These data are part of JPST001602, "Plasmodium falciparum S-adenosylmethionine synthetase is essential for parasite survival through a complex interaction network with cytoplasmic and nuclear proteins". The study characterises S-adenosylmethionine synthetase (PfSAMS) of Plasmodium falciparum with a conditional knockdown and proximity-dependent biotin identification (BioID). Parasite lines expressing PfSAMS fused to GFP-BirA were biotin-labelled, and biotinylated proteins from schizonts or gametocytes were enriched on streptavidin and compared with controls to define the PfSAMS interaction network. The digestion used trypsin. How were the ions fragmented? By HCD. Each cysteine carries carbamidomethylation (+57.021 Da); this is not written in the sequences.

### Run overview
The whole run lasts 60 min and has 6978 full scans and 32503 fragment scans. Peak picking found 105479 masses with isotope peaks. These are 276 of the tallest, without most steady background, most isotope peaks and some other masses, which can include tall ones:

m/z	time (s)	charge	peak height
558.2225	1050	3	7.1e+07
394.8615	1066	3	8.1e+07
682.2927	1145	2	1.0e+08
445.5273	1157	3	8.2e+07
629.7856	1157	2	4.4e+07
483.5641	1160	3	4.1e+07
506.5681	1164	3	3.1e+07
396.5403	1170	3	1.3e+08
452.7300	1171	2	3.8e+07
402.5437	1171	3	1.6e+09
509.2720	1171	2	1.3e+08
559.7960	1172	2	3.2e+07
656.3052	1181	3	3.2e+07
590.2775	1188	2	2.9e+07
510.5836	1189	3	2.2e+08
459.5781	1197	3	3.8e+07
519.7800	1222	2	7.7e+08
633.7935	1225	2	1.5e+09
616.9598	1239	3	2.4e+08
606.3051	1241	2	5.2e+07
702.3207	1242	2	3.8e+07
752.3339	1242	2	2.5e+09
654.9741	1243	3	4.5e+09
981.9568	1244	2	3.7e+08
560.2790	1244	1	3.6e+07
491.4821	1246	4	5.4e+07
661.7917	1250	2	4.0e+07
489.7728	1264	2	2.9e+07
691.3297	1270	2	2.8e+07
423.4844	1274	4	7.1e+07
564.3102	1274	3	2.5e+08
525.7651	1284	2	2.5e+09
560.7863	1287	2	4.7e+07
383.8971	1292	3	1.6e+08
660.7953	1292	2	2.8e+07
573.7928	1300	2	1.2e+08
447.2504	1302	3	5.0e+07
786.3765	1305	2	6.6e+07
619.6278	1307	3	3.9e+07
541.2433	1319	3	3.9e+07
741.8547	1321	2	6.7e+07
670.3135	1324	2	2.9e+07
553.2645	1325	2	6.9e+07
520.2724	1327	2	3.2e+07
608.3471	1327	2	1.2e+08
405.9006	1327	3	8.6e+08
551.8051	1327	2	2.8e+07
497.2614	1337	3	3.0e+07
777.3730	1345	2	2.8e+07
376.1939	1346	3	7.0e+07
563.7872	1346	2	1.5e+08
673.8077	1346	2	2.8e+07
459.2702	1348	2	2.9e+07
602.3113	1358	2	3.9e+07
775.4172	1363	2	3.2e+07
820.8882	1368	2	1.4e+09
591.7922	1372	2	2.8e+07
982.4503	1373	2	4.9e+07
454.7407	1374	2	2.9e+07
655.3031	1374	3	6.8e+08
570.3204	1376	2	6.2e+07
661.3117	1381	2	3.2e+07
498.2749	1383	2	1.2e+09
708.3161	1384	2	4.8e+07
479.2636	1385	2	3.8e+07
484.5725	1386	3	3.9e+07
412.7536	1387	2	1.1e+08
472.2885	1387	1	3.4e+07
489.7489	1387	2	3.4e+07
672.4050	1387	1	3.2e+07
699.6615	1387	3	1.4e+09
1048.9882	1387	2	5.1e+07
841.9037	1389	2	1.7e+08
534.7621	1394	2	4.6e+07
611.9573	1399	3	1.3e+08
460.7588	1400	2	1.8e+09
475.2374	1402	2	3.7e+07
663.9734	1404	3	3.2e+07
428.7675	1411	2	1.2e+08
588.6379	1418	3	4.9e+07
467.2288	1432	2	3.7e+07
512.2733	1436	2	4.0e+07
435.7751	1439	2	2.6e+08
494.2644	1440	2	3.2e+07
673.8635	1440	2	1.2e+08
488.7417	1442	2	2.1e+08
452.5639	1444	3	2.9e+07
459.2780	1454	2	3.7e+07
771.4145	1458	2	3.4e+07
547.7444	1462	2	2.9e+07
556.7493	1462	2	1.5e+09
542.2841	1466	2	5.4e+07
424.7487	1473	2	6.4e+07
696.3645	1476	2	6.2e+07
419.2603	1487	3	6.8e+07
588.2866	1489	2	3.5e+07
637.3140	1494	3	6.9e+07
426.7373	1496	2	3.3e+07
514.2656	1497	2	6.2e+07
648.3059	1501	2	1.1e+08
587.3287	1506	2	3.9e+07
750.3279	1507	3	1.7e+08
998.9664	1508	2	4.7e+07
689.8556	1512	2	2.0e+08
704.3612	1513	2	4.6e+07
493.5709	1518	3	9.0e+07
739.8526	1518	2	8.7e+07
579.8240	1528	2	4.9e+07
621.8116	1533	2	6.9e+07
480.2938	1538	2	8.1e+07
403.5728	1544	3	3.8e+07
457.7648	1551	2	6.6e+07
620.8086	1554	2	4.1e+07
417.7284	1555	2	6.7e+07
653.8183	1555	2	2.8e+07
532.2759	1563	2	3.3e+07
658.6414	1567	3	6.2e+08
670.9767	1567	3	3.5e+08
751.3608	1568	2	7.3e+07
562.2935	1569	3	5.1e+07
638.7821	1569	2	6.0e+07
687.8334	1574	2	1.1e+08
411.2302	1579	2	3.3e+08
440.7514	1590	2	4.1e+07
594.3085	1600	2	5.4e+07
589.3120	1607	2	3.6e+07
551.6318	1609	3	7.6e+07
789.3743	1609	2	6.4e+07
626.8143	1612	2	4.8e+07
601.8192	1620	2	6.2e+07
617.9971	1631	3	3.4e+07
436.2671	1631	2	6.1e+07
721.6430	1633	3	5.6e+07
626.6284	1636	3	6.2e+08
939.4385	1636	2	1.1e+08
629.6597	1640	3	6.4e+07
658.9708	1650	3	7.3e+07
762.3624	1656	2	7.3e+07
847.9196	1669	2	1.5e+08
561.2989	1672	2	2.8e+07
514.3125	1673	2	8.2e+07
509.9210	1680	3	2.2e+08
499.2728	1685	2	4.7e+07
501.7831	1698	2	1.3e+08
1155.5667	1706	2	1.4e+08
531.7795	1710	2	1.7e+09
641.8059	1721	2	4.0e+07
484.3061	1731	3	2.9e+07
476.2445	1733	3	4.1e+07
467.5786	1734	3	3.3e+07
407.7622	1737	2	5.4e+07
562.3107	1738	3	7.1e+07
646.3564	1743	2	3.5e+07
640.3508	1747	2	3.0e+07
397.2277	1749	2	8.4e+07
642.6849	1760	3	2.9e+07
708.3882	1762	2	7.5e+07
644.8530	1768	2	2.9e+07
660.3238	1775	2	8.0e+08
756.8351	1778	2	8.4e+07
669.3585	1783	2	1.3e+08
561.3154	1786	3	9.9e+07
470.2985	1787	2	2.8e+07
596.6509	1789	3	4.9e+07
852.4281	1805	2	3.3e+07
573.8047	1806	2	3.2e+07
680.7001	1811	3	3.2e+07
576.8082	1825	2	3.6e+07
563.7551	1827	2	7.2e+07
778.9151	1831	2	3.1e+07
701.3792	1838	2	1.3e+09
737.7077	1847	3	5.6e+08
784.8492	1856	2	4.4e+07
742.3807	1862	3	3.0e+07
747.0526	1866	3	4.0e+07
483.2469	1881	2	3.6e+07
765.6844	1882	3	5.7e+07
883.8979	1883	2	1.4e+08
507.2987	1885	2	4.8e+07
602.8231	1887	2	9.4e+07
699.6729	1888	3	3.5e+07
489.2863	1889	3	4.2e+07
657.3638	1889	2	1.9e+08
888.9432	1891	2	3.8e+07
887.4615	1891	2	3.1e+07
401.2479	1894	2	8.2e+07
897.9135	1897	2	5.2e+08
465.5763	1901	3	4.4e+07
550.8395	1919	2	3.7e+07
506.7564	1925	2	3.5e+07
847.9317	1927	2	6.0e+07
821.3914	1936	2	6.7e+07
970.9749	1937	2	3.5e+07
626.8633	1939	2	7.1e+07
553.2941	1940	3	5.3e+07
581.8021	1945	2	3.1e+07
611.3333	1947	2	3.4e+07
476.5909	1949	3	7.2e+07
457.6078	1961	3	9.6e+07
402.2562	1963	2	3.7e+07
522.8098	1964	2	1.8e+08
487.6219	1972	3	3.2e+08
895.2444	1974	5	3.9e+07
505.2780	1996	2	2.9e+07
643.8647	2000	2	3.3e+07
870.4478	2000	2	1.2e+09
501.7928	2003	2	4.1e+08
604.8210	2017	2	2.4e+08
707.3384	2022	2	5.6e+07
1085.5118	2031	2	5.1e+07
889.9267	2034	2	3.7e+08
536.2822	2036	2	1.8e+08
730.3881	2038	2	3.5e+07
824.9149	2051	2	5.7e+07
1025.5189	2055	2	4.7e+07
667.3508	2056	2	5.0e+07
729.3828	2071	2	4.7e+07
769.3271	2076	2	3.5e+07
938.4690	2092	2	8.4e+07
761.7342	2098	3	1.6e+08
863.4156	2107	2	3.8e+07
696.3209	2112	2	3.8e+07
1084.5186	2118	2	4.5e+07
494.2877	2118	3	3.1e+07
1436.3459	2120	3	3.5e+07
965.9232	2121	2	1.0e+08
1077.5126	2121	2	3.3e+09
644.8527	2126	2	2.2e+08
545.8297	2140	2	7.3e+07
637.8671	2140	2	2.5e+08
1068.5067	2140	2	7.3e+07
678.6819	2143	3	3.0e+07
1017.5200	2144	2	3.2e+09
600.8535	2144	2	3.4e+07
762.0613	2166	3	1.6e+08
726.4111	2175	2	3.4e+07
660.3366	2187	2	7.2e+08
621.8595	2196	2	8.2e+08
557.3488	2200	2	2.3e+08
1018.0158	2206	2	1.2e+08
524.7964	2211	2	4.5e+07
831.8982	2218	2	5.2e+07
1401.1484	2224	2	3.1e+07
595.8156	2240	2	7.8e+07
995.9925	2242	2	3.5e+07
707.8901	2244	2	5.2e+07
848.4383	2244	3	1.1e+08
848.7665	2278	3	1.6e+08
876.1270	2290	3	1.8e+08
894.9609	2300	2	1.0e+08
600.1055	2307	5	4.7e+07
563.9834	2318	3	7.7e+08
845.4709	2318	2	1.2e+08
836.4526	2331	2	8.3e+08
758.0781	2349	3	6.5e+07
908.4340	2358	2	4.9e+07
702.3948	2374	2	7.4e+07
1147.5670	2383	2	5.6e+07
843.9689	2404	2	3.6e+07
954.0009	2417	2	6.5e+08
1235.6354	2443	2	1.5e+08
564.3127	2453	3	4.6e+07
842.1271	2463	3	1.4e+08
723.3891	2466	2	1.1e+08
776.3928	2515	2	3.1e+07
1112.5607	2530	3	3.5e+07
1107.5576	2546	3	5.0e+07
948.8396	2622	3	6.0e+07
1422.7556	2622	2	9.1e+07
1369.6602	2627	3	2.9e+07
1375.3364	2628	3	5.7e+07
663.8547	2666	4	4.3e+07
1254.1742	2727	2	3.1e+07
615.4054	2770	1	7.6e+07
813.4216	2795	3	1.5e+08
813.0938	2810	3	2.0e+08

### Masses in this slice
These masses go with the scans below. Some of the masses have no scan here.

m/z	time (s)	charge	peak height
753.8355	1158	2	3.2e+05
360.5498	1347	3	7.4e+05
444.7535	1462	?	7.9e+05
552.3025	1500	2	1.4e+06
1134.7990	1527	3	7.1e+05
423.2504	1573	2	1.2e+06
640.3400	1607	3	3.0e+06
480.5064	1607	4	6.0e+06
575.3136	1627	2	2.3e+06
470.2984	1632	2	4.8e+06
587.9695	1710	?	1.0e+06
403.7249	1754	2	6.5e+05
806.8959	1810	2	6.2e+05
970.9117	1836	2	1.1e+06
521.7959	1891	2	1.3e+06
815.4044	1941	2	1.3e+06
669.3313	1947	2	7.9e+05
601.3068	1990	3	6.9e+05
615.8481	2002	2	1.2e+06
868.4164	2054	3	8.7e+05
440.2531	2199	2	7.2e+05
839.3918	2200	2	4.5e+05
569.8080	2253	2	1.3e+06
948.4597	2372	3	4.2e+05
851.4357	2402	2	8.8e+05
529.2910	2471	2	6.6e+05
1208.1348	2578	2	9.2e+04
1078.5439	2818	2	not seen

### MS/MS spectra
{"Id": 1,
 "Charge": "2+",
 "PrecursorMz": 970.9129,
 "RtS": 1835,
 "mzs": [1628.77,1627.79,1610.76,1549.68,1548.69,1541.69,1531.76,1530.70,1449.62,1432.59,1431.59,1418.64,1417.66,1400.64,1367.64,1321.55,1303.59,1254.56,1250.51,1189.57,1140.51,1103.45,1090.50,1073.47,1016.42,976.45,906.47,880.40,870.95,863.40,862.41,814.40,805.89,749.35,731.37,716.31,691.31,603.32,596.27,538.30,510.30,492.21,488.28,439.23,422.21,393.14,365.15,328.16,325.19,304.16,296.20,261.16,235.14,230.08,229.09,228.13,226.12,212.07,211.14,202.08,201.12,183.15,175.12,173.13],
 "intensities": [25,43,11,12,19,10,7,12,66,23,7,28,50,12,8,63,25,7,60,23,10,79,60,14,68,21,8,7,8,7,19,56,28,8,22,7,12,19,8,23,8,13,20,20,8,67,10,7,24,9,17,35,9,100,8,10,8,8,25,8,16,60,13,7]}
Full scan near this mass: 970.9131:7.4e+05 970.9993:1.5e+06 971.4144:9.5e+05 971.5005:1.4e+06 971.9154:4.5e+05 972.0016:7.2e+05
Sequences that fit:
- DNYVQAFSPCYYEER (high)
What each peak is:
  175.12 y1+
  304.16 y2+
  596.27 y4+
  1016.42 y7+
  1103.45 y8+
  1250.51 y9+
  1321.55 y10+
  1449.62 y11+
  1548.69 y12+
  230.08 b2+
  393.14 b3+
  492.21 b4+
  691.31 b6+
  1431.59 y11-H2O+
  1432.59 y11-NH3+
  716.31 y11-H2O++
  1530.70 y12-H2O+
  212.07 b2-H2O+
  202.08 a2+
  365.15 a3+
  228.13 internal VQ
Likely interfering peptide: LSIPINNVNNMQDNINK/2 at m/z 971.00, with b2+ 201.12, y2+ 261.16, y4+ 488.28, y7+ 862.41, y8+ 976.45, y9+ 1090.50, y10+ 1189.57, y12+ 1417.66, y14+ 1627.79

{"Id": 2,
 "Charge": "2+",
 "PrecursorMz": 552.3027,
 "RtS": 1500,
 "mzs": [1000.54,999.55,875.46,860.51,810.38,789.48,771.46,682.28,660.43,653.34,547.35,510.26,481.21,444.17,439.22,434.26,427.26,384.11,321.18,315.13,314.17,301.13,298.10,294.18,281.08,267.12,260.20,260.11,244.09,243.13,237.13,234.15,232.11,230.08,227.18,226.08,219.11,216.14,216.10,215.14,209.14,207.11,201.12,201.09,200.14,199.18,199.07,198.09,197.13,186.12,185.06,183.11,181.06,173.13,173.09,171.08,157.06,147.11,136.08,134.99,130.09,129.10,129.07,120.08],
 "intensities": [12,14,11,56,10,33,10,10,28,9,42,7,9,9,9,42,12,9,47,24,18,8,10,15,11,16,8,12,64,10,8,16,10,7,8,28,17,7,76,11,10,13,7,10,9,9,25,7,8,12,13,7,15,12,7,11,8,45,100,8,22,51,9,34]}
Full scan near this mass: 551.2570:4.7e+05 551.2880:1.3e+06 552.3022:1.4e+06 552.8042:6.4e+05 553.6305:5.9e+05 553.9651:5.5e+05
Sequences that fit:
- NEAEIILSSK (high)
What each peak is:
  147.11 y1+
  234.15 y2+
  321.18 y3+
  434.26 y4+
  547.35 y5+
  660.43 y6+
  789.48 y7+
  860.51 y8+
  244.09 b2+
  315.13 b3+
  444.17 b4+
  129.10 y1-H2O+
  130.09 y1-NH3+
  216.14 y2-H2O+
  771.46 y7-H2O+
  226.08 b2-H2O+
  298.10 b3-NH3+
  216.10 a2+
  173.09 internal EA-CO
  173.13 internal LS-CO
  183.11 internal LS-H2O
  199.18 internal II-CO
  201.09 internal EA
  201.12 internal LS
  215.14 internal EI-CO
  227.18 internal II
  243.13 internal EI
  314.17 internal AEI
  427.26 internal AEII

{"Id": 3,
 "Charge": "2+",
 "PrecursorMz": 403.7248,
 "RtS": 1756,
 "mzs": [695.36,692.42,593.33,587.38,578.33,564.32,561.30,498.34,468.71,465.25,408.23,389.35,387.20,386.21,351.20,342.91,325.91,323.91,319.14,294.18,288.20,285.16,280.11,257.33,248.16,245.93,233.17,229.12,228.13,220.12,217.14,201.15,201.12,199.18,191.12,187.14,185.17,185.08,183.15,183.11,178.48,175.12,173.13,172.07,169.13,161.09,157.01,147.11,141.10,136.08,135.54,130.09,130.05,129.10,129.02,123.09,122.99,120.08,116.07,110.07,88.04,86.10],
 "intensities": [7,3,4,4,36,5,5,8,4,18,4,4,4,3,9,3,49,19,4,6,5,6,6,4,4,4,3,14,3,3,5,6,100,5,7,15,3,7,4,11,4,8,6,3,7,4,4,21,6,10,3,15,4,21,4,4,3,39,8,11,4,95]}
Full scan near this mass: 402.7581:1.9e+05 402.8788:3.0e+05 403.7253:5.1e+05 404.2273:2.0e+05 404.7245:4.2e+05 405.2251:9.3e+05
Sequences that fit:
- DLLNGFK (high)
What each peak is:
  147.11 y1+
  294.18 y2+
  351.20 y3+
  465.25 y4+
  578.33 y5+
  229.12 b2+
  129.10 y1-H2O+
  130.09 y1-NH3+
  561.30 y5-NH3+
  88.04 a1+
  201.12 a2+
  172.07 internal NG
  285.16 internal LNG
  319.14 internal NGF
  86.10 imm(L/I)
  120.08 imm(F)

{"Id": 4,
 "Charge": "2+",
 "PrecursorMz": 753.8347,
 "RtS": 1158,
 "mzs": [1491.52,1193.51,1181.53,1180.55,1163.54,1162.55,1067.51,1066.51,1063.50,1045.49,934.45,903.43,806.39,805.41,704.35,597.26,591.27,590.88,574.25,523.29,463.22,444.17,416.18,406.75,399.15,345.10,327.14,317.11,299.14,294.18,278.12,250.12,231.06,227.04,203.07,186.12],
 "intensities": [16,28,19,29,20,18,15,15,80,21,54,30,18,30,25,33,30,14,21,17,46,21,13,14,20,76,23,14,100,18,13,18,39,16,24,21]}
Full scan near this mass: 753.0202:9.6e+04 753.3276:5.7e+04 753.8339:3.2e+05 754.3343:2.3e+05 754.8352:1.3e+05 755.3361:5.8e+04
Sequences that fit:
- DDNVEETIQSNDK (high)
What each peak is:
  463.22 y4+
  591.27 y5+
  704.35 y6+
  805.41 y7+
  934.45 y8+
  1063.50 y9+
  1162.55 y10+
  231.06 b2+
  345.10 b3+
  444.17 b4+
  574.25 y5-NH3+
  1045.49 y9-H2O+
  203.07 a2+
  317.11 a3+
  416.18 a4+
  1163.54 y10+ iso1

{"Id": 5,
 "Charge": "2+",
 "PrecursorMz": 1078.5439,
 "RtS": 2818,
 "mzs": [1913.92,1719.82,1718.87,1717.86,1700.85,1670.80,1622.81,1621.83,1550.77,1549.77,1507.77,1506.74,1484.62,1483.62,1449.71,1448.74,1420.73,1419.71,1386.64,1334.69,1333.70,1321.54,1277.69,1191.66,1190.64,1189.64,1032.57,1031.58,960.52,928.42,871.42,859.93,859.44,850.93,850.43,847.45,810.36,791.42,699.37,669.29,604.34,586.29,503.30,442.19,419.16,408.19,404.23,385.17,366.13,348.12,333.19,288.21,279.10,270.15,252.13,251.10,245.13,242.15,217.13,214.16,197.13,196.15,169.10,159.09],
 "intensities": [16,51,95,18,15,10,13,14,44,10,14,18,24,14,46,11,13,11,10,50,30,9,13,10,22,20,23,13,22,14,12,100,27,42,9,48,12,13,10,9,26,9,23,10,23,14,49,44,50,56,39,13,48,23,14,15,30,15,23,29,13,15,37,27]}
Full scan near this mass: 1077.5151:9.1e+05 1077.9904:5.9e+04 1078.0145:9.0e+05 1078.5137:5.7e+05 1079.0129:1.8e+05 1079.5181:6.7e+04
Sequences that fit: none found
Several fragments fit a peptide of similar m/z: YDSAPATDGSGTALGWTVAWK/2 at m/z 1077.52, with b2+ 279.10, y2+ 333.19, b3+ 366.13, y3+ 404.23, y4+ 503.30, y5+ 604.34, y7+ 847.45, y8+ 960.52, y11+ 1189.64, y13+ 1333.70, y15+ 1549.77, y17+ 1717.86

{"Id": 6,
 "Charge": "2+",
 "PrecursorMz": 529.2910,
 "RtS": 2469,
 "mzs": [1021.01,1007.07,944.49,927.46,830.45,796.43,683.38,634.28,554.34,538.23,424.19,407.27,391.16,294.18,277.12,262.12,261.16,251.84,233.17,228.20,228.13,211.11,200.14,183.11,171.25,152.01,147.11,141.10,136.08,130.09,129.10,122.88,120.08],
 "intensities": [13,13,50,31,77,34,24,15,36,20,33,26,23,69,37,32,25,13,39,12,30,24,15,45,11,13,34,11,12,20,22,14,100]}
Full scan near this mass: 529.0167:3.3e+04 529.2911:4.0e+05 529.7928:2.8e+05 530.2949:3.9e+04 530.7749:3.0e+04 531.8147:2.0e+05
Sequences that fit:
- INFEFLFK (high)
What each peak is:
  147.11 y1+
  294.18 y2+
  407.27 y3+
  554.34 y4+
  683.38 y5+
  830.45 y6+
  944.49 y7+
  228.13 b2+
  129.10 y1-H2O+
  130.09 y1-NH3+
  927.46 y7-NH3+
  211.11 b2-NH3+
  634.28 b5-NH3+
  200.14 a2+
  233.17 internal FL-CO
  261.16 internal FL
  262.12 internal NF
  277.12 internal FE
  391.16 internal NFE
  424.19 internal FEF
  538.23 internal NFEF
  120.08 imm(F)

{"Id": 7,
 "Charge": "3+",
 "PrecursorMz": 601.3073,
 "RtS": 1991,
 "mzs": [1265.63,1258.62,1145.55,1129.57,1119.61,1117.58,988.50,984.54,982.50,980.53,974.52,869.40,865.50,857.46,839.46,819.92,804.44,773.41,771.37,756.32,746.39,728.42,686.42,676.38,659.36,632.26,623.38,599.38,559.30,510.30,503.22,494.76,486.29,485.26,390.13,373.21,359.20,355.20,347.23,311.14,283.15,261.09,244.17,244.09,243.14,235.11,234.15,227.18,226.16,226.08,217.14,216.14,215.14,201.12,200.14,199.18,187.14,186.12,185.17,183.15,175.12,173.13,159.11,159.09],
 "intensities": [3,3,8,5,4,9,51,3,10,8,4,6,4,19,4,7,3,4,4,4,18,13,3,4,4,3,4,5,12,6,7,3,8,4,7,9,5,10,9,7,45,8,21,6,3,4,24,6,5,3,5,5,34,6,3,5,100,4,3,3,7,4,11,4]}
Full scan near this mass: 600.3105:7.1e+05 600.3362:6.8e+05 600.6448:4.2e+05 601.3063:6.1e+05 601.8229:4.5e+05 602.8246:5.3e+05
Sequences that fit:
- YFSSSLHDEILYLSK (high)
What each peak is:
  234.15 y2+
  347.23 y3+
  510.30 y4+
  623.38 y5+
  865.50 y7+
  980.53 y8+
  1117.58 y9+
  559.30 y9++
  659.36 y11++
  746.39 y13++
  819.92 y14++
  311.14 b2+
  283.15 a2+

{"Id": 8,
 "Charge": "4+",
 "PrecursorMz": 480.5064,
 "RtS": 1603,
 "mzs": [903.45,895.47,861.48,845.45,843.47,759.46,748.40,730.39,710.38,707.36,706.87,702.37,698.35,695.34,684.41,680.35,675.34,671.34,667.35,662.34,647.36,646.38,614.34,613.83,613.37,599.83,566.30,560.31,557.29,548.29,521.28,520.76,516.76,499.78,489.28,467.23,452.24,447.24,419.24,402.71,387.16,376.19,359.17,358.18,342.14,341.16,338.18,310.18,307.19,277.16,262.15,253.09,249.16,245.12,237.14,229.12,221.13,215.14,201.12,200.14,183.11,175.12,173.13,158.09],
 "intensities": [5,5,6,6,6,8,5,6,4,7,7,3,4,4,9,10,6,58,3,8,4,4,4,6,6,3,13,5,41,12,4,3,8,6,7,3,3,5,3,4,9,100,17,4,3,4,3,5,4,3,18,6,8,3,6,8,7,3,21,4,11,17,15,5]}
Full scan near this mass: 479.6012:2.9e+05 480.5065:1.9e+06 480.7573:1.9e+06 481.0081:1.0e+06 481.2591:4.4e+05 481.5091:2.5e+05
Sequences that fit:
- EVVHTVTLHDIDAINSR (high)
What each peak is:
  175.12 y1+
  262.15 y2+
  376.19 y3+
  489.28 y4+
  560.31 y5+
  675.34 y6+
  903.45 y8+
  520.76 y9++
  229.12 b2+
  566.30 b5+
  680.35 b12++
  158.09 y1-NH3+
  245.12 y2-NH3+
  358.18 y3-H2O+
  359.17 y3-NH3+
  447.24 b4-H2O+
  548.29 b5-H2O+
  647.36 b6-H2O+
  748.40 b7-H2O+
  861.48 b8-H2O+
  499.78 b9-H2O++
  557.29 b10-H2O++
  613.83 b11-H2O++
  671.34 b12-H2O++
  706.87 b13-H2O++
  201.12 a2+
  215.14 internal TL
  237.14 internal VH
  253.09 internal HD
  338.18 internal VHT
  467.23 internal TLHD
  707.36 b13-H2O++ iso1

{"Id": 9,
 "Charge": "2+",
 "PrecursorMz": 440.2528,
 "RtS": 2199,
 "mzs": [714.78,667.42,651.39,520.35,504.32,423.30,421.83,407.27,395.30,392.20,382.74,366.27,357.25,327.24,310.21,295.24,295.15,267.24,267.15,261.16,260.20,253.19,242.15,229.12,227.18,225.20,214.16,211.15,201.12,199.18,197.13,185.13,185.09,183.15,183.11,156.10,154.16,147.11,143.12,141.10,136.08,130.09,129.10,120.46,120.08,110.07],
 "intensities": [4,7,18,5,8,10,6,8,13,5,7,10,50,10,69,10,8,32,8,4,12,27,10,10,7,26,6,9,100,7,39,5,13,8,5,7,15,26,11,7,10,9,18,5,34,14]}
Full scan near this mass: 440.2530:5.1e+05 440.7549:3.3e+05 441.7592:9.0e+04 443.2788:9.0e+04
Sequences that fit:
- DIFFPIK (high)
What each peak is:
  147.11 y1+
  260.20 y2+
  357.25 y3+
  504.32 y4+
  651.39 y5+
  382.74 y6++
  229.12 b2+
  129.10 y1-H2O+
  130.09 y1-NH3+
  201.12 a2+
  392.20 internal FFP
  120.08 imm(F)

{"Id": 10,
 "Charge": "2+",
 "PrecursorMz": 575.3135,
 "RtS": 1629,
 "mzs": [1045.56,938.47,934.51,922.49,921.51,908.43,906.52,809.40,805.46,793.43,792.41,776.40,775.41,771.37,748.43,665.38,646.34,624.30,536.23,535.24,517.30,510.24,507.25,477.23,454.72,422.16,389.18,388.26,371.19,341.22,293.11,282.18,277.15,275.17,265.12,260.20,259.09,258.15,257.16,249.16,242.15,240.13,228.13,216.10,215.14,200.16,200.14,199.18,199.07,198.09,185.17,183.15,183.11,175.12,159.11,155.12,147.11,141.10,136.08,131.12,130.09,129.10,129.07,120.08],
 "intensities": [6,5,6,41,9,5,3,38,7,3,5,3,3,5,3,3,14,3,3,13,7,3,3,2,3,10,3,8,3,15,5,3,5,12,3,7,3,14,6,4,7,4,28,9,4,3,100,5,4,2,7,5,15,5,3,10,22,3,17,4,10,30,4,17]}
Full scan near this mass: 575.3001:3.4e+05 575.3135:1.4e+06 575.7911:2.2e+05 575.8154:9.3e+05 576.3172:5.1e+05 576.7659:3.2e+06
Sequences that fit:
- NLLYEEIQK (high)
What each peak is:
  147.11 y1+
  275.17 y2+
  388.26 y3+
  517.30 y4+
  646.34 y5+
  809.40 y6+
  922.49 y7+
  228.13 b2+
  341.22 b3+
  129.10 y1-H2O+
  130.09 y1-NH3+
  257.16 y2-H2O+
  258.15 y2-NH3+
  200.14 a2+
  242.15 internal IQ
  249.16 internal LY-CO
  259.09 internal EE
  265.12 internal YE-CO
  277.15 internal LY
  293.11 internal YE
  371.19 internal EIQ
  422.16 internal YEE
  535.24 internal LYEE
  136.08 imm(Y)

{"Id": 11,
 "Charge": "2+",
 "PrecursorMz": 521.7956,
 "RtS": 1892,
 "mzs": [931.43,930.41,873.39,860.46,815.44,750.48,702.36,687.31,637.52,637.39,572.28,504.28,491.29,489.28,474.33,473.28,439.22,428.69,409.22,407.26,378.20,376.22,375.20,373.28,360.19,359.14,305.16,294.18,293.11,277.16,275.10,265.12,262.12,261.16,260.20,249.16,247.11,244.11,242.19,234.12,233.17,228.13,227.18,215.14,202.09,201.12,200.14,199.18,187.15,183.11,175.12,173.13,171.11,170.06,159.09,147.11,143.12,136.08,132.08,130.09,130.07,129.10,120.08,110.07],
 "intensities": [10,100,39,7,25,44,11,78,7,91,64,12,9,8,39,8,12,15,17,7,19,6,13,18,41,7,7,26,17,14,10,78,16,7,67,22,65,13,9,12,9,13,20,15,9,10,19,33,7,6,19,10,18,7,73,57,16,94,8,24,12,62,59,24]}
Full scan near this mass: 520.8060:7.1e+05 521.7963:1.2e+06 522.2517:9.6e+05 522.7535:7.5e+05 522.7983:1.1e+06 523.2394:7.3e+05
Sequences that fit:
- EYIYTILK (high)
What each peak is:
  147.11 y1+
  260.20 y2+
  373.28 y3+
  474.33 y4+
  637.39 y5+
  750.48 y6+
  293.11 b2+
  129.10 y1-H2O+
  130.09 y1-NH3+
  242.19 y2-H2O+
  275.10 b2-H2O+
  265.12 a2+
  378.20 a3+
  491.29 internal IYTI
  136.08 imm(Y)
Likely interfering peptide: LGWDYSFR/2 at m/z 522.25, with b2+ 171.11, y1+ 175.12, y3+ 409.22, y4+ 572.28, y5+ 687.31, y6+ 873.39, y7+ 930.41

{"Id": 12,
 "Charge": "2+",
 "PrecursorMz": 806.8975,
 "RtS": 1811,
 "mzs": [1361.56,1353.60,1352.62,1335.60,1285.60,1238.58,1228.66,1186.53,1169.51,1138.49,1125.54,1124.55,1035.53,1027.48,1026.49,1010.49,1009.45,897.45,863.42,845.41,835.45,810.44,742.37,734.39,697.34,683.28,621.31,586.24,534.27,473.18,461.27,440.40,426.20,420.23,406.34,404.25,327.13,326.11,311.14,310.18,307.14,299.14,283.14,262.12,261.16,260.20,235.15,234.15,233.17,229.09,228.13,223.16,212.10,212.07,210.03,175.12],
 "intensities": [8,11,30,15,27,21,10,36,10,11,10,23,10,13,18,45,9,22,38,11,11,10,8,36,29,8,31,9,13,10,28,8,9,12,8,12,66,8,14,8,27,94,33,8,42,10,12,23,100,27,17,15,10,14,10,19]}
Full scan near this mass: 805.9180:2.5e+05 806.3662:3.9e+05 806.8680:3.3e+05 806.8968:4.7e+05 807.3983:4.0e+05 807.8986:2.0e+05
Sequences that fit:
- FINNNFELCGGISK (high)
What each peak is:
  234.15 y2+
  404.25 y4+
  461.27 y5+
  621.31 y6+
  734.39 y7+
  863.42 y8+
  1010.49 y9+
  1124.55 y10+
  1238.58 y11+
  1352.62 y12+
  261.16 b2+
  845.41 y8-H2O+
  1335.60 y12-NH3+
  233.17 a2+
  228.13 internal GGI

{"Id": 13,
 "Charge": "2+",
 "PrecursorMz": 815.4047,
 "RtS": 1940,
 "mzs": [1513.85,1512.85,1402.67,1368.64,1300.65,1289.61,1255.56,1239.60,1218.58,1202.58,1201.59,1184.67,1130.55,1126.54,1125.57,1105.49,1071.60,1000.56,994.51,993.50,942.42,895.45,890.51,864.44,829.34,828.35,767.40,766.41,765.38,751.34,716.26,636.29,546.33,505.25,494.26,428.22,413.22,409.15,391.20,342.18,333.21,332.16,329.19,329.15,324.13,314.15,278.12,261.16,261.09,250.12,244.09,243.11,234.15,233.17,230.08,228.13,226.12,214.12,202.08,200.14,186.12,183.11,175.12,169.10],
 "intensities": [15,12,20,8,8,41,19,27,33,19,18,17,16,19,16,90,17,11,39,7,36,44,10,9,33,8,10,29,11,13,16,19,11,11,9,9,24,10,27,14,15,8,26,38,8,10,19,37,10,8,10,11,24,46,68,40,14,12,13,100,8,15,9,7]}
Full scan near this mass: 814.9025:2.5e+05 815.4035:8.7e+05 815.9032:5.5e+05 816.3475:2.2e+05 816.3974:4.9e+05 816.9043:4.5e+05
Sequences that fit:
- NLYNMVEGYNVVSK (high)
What each peak is:
  234.15 y2+
  333.21 y3+
  546.33 y5+
  766.41 y7+
  895.45 y8+
  994.51 y9+
  1125.57 y10+
  1239.60 y11+
  1402.67 y12+
  228.13 b2+
  391.20 b3+
  505.25 b4+
  200.14 a2+
  409.15 internal YNM

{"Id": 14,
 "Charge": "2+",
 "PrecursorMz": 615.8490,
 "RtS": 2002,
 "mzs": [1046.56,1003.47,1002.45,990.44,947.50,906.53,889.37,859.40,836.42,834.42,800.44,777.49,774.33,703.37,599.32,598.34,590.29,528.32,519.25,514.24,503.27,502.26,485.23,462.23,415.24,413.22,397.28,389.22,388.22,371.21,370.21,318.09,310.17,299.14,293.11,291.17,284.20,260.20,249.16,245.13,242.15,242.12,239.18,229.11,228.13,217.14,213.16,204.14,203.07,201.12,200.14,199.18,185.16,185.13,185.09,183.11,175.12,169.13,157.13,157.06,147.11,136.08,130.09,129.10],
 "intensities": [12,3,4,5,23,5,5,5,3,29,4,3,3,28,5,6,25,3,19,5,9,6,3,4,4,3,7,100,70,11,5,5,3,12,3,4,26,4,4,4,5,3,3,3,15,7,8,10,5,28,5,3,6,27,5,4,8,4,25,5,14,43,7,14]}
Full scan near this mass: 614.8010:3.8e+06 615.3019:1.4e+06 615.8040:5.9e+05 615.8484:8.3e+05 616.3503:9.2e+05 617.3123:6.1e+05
Sequences that fit:
- AIVLMLAGGTER (high)
What each peak is:
  175.12 y1+
  462.23 y4+
  519.25 y5+
  590.29 y6+
  703.37 y7+
  834.42 y8+
  947.50 y9+
  1046.56 y10+
  185.13 b2+
  284.20 b3+
  397.28 b4+
  528.32 b5+
  157.13 a2+
  242.15 internal LAG

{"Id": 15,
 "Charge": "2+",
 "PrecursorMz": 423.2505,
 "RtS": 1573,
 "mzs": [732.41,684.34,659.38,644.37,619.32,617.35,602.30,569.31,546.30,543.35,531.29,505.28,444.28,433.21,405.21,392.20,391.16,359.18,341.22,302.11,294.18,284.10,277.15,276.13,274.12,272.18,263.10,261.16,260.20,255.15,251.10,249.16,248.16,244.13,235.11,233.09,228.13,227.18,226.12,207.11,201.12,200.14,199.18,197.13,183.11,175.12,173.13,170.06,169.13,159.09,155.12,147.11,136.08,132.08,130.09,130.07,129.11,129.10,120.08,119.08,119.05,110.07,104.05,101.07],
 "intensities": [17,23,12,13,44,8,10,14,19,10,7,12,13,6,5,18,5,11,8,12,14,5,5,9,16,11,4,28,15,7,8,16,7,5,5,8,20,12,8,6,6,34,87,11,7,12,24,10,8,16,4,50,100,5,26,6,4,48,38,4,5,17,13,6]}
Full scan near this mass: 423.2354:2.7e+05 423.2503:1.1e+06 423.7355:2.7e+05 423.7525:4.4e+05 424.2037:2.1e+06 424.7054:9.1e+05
Sequences that fit:
- LLNIMNK (high)
What each peak is:
  147.11 y1+
  261.16 y2+
  392.20 y3+
  505.28 y4+
  619.32 y5+
  732.41 y6+
  227.18 b2+
  341.22 b3+
  129.10 y1-H2O+
  130.09 y1-NH3+
  244.13 y2-NH3+
  602.30 y5-NH3+
  199.18 a2+
  359.18 internal NIM
  104.05 imm(M)

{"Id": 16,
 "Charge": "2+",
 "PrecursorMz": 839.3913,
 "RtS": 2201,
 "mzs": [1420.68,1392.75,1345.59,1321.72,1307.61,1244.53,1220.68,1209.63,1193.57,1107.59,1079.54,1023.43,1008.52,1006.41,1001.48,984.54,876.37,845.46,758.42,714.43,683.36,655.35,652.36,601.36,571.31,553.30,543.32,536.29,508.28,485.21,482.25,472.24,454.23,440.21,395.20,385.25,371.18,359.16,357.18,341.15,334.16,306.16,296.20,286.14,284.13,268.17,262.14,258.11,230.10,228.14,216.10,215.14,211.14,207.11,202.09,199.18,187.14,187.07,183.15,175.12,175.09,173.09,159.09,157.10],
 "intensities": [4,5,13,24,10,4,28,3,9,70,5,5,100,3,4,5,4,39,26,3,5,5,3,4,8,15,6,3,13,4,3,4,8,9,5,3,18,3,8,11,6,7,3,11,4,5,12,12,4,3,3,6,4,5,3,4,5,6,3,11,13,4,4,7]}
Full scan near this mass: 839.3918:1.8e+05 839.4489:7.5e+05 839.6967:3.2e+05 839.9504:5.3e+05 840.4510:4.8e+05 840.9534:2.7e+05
Sequences that fit:
- CPINNYNFFFVDK (fairly high)
What each peak is:
  262.14 y2+
  508.28 y4+
  655.35 y5+
  1079.54 y8+
  1193.57 y9+
  1307.61 y10+
  1420.68 y11+
  371.18 b3+
  485.21 b4+
  876.37 b7+
  1023.43 b8+
  1006.41 b8-NH3+
  230.10 a2+
Likely interfering peptide: VGEATLVYSPIMLER/2 at m/z 839.45, with b2+ 157.10, y1+ 175.12, b3+ 286.14, b4+ 357.18, b6+ 571.31, y7+ 845.46, y8+ 1008.52, y9+ 1107.59, y10+ 1220.68, y11+ 1321.72, y12+ 1392.75

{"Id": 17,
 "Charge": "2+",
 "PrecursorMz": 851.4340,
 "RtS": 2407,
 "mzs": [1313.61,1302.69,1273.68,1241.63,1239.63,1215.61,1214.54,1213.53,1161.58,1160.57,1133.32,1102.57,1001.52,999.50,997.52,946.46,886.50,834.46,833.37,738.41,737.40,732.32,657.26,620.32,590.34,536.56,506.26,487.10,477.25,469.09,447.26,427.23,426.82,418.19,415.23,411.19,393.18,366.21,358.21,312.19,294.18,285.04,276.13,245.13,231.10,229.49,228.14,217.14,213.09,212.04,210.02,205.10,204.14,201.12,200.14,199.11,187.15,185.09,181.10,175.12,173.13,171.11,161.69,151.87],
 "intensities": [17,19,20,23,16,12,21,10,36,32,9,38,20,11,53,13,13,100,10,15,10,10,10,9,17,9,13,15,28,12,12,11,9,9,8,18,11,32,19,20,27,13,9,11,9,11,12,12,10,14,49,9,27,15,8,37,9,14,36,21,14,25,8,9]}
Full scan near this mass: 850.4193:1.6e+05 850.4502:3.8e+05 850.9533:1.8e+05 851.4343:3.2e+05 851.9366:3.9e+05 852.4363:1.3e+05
Sequences that fit:
- ETPTLYYPFICIGK (high)
What each peak is:
  204.14 y2+
  477.25 y4+
  590.34 y5+
  737.40 y6+
  834.46 y7+
  997.52 y8+
  1160.57 y9+
  1273.68 y10+
  231.10 b2+
  213.09 b2-H2O+
  411.19 b4-H2O+
  294.18 internal PTL-H2O
  312.19 internal PTL
  358.21 internal PFI
  1161.58 y9+ iso1

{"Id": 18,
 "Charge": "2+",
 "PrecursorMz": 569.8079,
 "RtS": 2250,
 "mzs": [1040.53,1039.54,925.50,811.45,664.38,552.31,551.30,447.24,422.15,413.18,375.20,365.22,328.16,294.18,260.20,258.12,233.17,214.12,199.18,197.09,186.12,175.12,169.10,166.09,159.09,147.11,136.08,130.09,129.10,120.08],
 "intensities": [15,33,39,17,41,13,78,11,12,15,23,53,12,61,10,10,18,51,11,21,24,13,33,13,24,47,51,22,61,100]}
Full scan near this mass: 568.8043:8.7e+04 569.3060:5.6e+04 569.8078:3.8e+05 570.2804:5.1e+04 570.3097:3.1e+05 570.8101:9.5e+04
Sequences that fit:
- VNNFLWAFK (high)
What each peak is:
  147.11 y1+
  294.18 y2+
  365.22 y3+
  551.30 y4+
  664.38 y5+
  811.45 y6+
  925.50 y7+
  1039.54 y8+
  214.12 b2+
  328.16 b3+
  129.10 y1-H2O+
  130.09 y1-NH3+
  197.09 b2-NH3+
  186.12 a2+
  258.12 internal WA
  375.20 internal NFL
  447.24 internal FLW
  120.08 imm(F)
  159.09 imm(W)

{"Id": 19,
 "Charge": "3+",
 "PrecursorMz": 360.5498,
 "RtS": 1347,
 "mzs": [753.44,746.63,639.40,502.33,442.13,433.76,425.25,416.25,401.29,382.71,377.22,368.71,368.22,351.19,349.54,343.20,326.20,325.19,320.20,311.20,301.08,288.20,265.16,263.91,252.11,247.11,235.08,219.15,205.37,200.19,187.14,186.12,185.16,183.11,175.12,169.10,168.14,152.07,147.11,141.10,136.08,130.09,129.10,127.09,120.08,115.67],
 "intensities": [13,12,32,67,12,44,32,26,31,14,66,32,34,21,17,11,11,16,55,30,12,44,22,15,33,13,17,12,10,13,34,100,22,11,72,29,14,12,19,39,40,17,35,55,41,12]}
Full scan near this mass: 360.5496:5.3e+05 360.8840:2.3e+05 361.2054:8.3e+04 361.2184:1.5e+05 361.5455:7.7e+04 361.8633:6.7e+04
Sequences that fit:
- NVINHTLLR (high)
What each peak is:
  175.12 y1+
  288.20 y2+
  401.29 y3+
  502.33 y4+
  639.40 y5+
  320.20 y5++
  753.44 y6+
  377.22 y6++
  433.76 y7++
  311.20 y5-H2O++
  368.22 y6-H2O++
  368.71 y6-NH3++
  425.25 y7-NH3++
  186.12 a2+
  252.11 internal NH

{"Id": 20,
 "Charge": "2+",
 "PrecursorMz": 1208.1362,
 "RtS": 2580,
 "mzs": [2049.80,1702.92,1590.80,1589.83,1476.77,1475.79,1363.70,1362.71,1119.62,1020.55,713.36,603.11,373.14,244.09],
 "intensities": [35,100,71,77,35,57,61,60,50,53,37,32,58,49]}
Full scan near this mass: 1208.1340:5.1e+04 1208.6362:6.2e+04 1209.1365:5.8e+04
Sequences that fit:
- NEEINILNLQDVSVSTFNIPR (fairly high)
What each peak is:
  1020.55 y9+
  1119.62 y10+
  1362.71 y12+
  1475.79 y13+
  1589.83 y14+
  1702.92 y15+
  244.09 b2+
  373.14 b3+

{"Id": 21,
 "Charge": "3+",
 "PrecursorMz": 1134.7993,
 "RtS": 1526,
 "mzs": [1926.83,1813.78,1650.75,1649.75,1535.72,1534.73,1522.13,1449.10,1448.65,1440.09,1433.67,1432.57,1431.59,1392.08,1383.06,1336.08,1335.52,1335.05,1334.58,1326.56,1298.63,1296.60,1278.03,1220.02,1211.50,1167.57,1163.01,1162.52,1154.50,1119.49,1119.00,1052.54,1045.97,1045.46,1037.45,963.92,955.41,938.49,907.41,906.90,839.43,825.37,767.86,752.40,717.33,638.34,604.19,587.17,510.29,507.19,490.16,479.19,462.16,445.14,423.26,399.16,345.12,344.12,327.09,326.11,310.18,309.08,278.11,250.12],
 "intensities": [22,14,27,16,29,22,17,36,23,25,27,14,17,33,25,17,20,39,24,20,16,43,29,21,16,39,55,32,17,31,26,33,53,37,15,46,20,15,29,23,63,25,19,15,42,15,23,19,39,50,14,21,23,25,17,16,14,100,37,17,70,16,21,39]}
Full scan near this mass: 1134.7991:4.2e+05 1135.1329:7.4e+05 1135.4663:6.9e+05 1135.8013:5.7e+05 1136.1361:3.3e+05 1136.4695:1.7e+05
Sequences that fit:
- DNNYNNNDDSFYNYDTHEDNVSNQSIYK (high)
What each peak is:
  310.18 y2+
  423.26 y3+
  510.29 y4+
  638.34 y5+
  752.40 y6+
  839.43 y7+
  938.49 y8+
  1052.54 y9+
  1167.57 y10+
  1296.60 y11+
  1433.67 y12+
  717.33 y12++
  1534.73 y13+
  767.86 y13++
  1649.75 y14+
  825.37 y14++
  906.90 y15++
  1926.83 y16+
  963.92 y16++
  1045.46 y17++
  1119.00 y18++
  1162.52 y19++
  1220.02 y20++
  1334.58 y22++
  344.12 b3+
  507.19 b4+
  955.41 y16-NH3++
  1211.50 y20-NH3++
  1383.06 y23-NH3++
  1440.09 y24-NH3++
  326.11 b3-H2O+
  327.09 b3-NH3+
  490.16 b4-NH3+
  604.19 b5-NH3+
  479.19 a4+
  250.12 internal NY-CO
  278.11 internal NY
  907.41 y15++ iso1
  1045.97 y17++ iso1
  1163.01 y19++ iso1
  1650.75 y14+ iso1

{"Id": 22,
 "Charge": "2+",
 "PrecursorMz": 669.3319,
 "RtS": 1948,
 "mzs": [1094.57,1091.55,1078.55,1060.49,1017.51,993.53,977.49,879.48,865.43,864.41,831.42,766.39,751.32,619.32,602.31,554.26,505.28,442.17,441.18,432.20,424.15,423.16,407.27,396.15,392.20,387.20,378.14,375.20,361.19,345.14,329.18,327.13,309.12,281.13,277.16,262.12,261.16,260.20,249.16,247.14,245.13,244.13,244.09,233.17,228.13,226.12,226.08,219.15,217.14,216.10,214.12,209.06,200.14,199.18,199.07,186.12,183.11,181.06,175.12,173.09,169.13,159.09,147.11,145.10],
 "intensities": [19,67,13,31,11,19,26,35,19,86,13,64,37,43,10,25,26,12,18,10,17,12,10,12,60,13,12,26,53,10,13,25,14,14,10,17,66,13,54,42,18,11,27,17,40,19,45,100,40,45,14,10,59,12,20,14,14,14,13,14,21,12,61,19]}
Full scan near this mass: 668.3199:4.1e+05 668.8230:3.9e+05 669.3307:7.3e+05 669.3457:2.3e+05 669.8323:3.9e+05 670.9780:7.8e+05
Sequences that fit:
- ENTNLFNIMNK (high)
What each peak is:
  147.11 y1+
  261.16 y2+
  392.20 y3+
  505.28 y4+
  619.32 y5+
  766.39 y6+
  879.48 y7+
  993.53 y8+
  1094.57 y9+
  244.09 b2+
  345.14 b3+
  244.13 y2-NH3+
  602.31 y5-NH3+
  226.08 b2-H2O+
  327.13 b3-H2O+
  441.18 b4-H2O+
  554.26 b5-H2O+
  1060.49 b9-NH3+
  216.10 a2+
  329.18 internal TNL
  375.20 internal NLF

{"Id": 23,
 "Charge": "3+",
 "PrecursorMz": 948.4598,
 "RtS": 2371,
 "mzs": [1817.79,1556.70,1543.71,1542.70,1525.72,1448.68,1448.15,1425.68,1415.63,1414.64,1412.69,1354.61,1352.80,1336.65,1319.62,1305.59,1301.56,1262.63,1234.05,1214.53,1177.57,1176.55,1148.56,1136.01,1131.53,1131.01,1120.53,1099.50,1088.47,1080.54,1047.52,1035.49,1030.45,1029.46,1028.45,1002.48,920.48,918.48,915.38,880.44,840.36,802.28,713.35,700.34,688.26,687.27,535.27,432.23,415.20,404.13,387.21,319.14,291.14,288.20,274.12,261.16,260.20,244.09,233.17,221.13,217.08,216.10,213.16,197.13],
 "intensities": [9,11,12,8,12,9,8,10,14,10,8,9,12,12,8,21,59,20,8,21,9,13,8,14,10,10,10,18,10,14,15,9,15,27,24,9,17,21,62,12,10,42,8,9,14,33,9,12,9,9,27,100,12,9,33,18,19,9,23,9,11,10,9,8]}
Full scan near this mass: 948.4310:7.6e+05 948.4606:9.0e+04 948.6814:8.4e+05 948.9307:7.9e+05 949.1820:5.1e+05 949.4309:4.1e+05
Sequences that fit:
- SQYAHLTFSLNYLEEEGDMQNIIK (fairly high)
What each peak is:
  260.20 y2+
  918.48 y8+
  1047.52 y9+
  1176.55 y10+
  1305.59 y11+
  216.10 b2+
  700.34 b6+
  1035.49 b9+
  1148.56 b10+
  1262.63 b11+
  1425.68 b12+
  713.35 b12++
  1120.53 y19-NH3++
  1131.53 b10-NH3+

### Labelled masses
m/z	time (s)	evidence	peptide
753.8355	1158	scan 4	DDNVEETIQSNDK
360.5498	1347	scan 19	NVINHTLLR
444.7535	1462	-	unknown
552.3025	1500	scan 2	NEAEIILSSK
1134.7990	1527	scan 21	DNNYNNNDDSFYNYDTHEDNVSNQSIYK
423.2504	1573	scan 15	LLNIMNK
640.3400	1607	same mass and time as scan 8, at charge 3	EVVHTVTLHDIDAINSR
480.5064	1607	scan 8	EVVHTVTLHDIDAINSR
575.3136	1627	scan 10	NLLYEEIQK
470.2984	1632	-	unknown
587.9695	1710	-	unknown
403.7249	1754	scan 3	DLLNGFK
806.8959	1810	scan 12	FINNNFELCGGISK
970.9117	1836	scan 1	DNYVQAFSPCYYEER
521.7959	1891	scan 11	EYIYTILK
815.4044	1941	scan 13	NLYNMVEGYNVVSK
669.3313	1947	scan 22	ENTNLFNIMNK
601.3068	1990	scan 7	YFSSSLHDEILYLSK
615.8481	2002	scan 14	AIVLMLAGGTER
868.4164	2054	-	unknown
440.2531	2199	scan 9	DIFFPIK
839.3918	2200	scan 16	CPINNYNFFFVDK
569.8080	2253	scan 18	VNNFLWAFK
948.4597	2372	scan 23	SQYAHLTFSLNYLEEEGDMQNIIK
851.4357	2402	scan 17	ETPTLYYPFICIGK
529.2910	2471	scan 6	INFEFLFK
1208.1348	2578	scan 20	NEEINILNLQDVSVSTFNIPR
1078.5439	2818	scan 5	unknown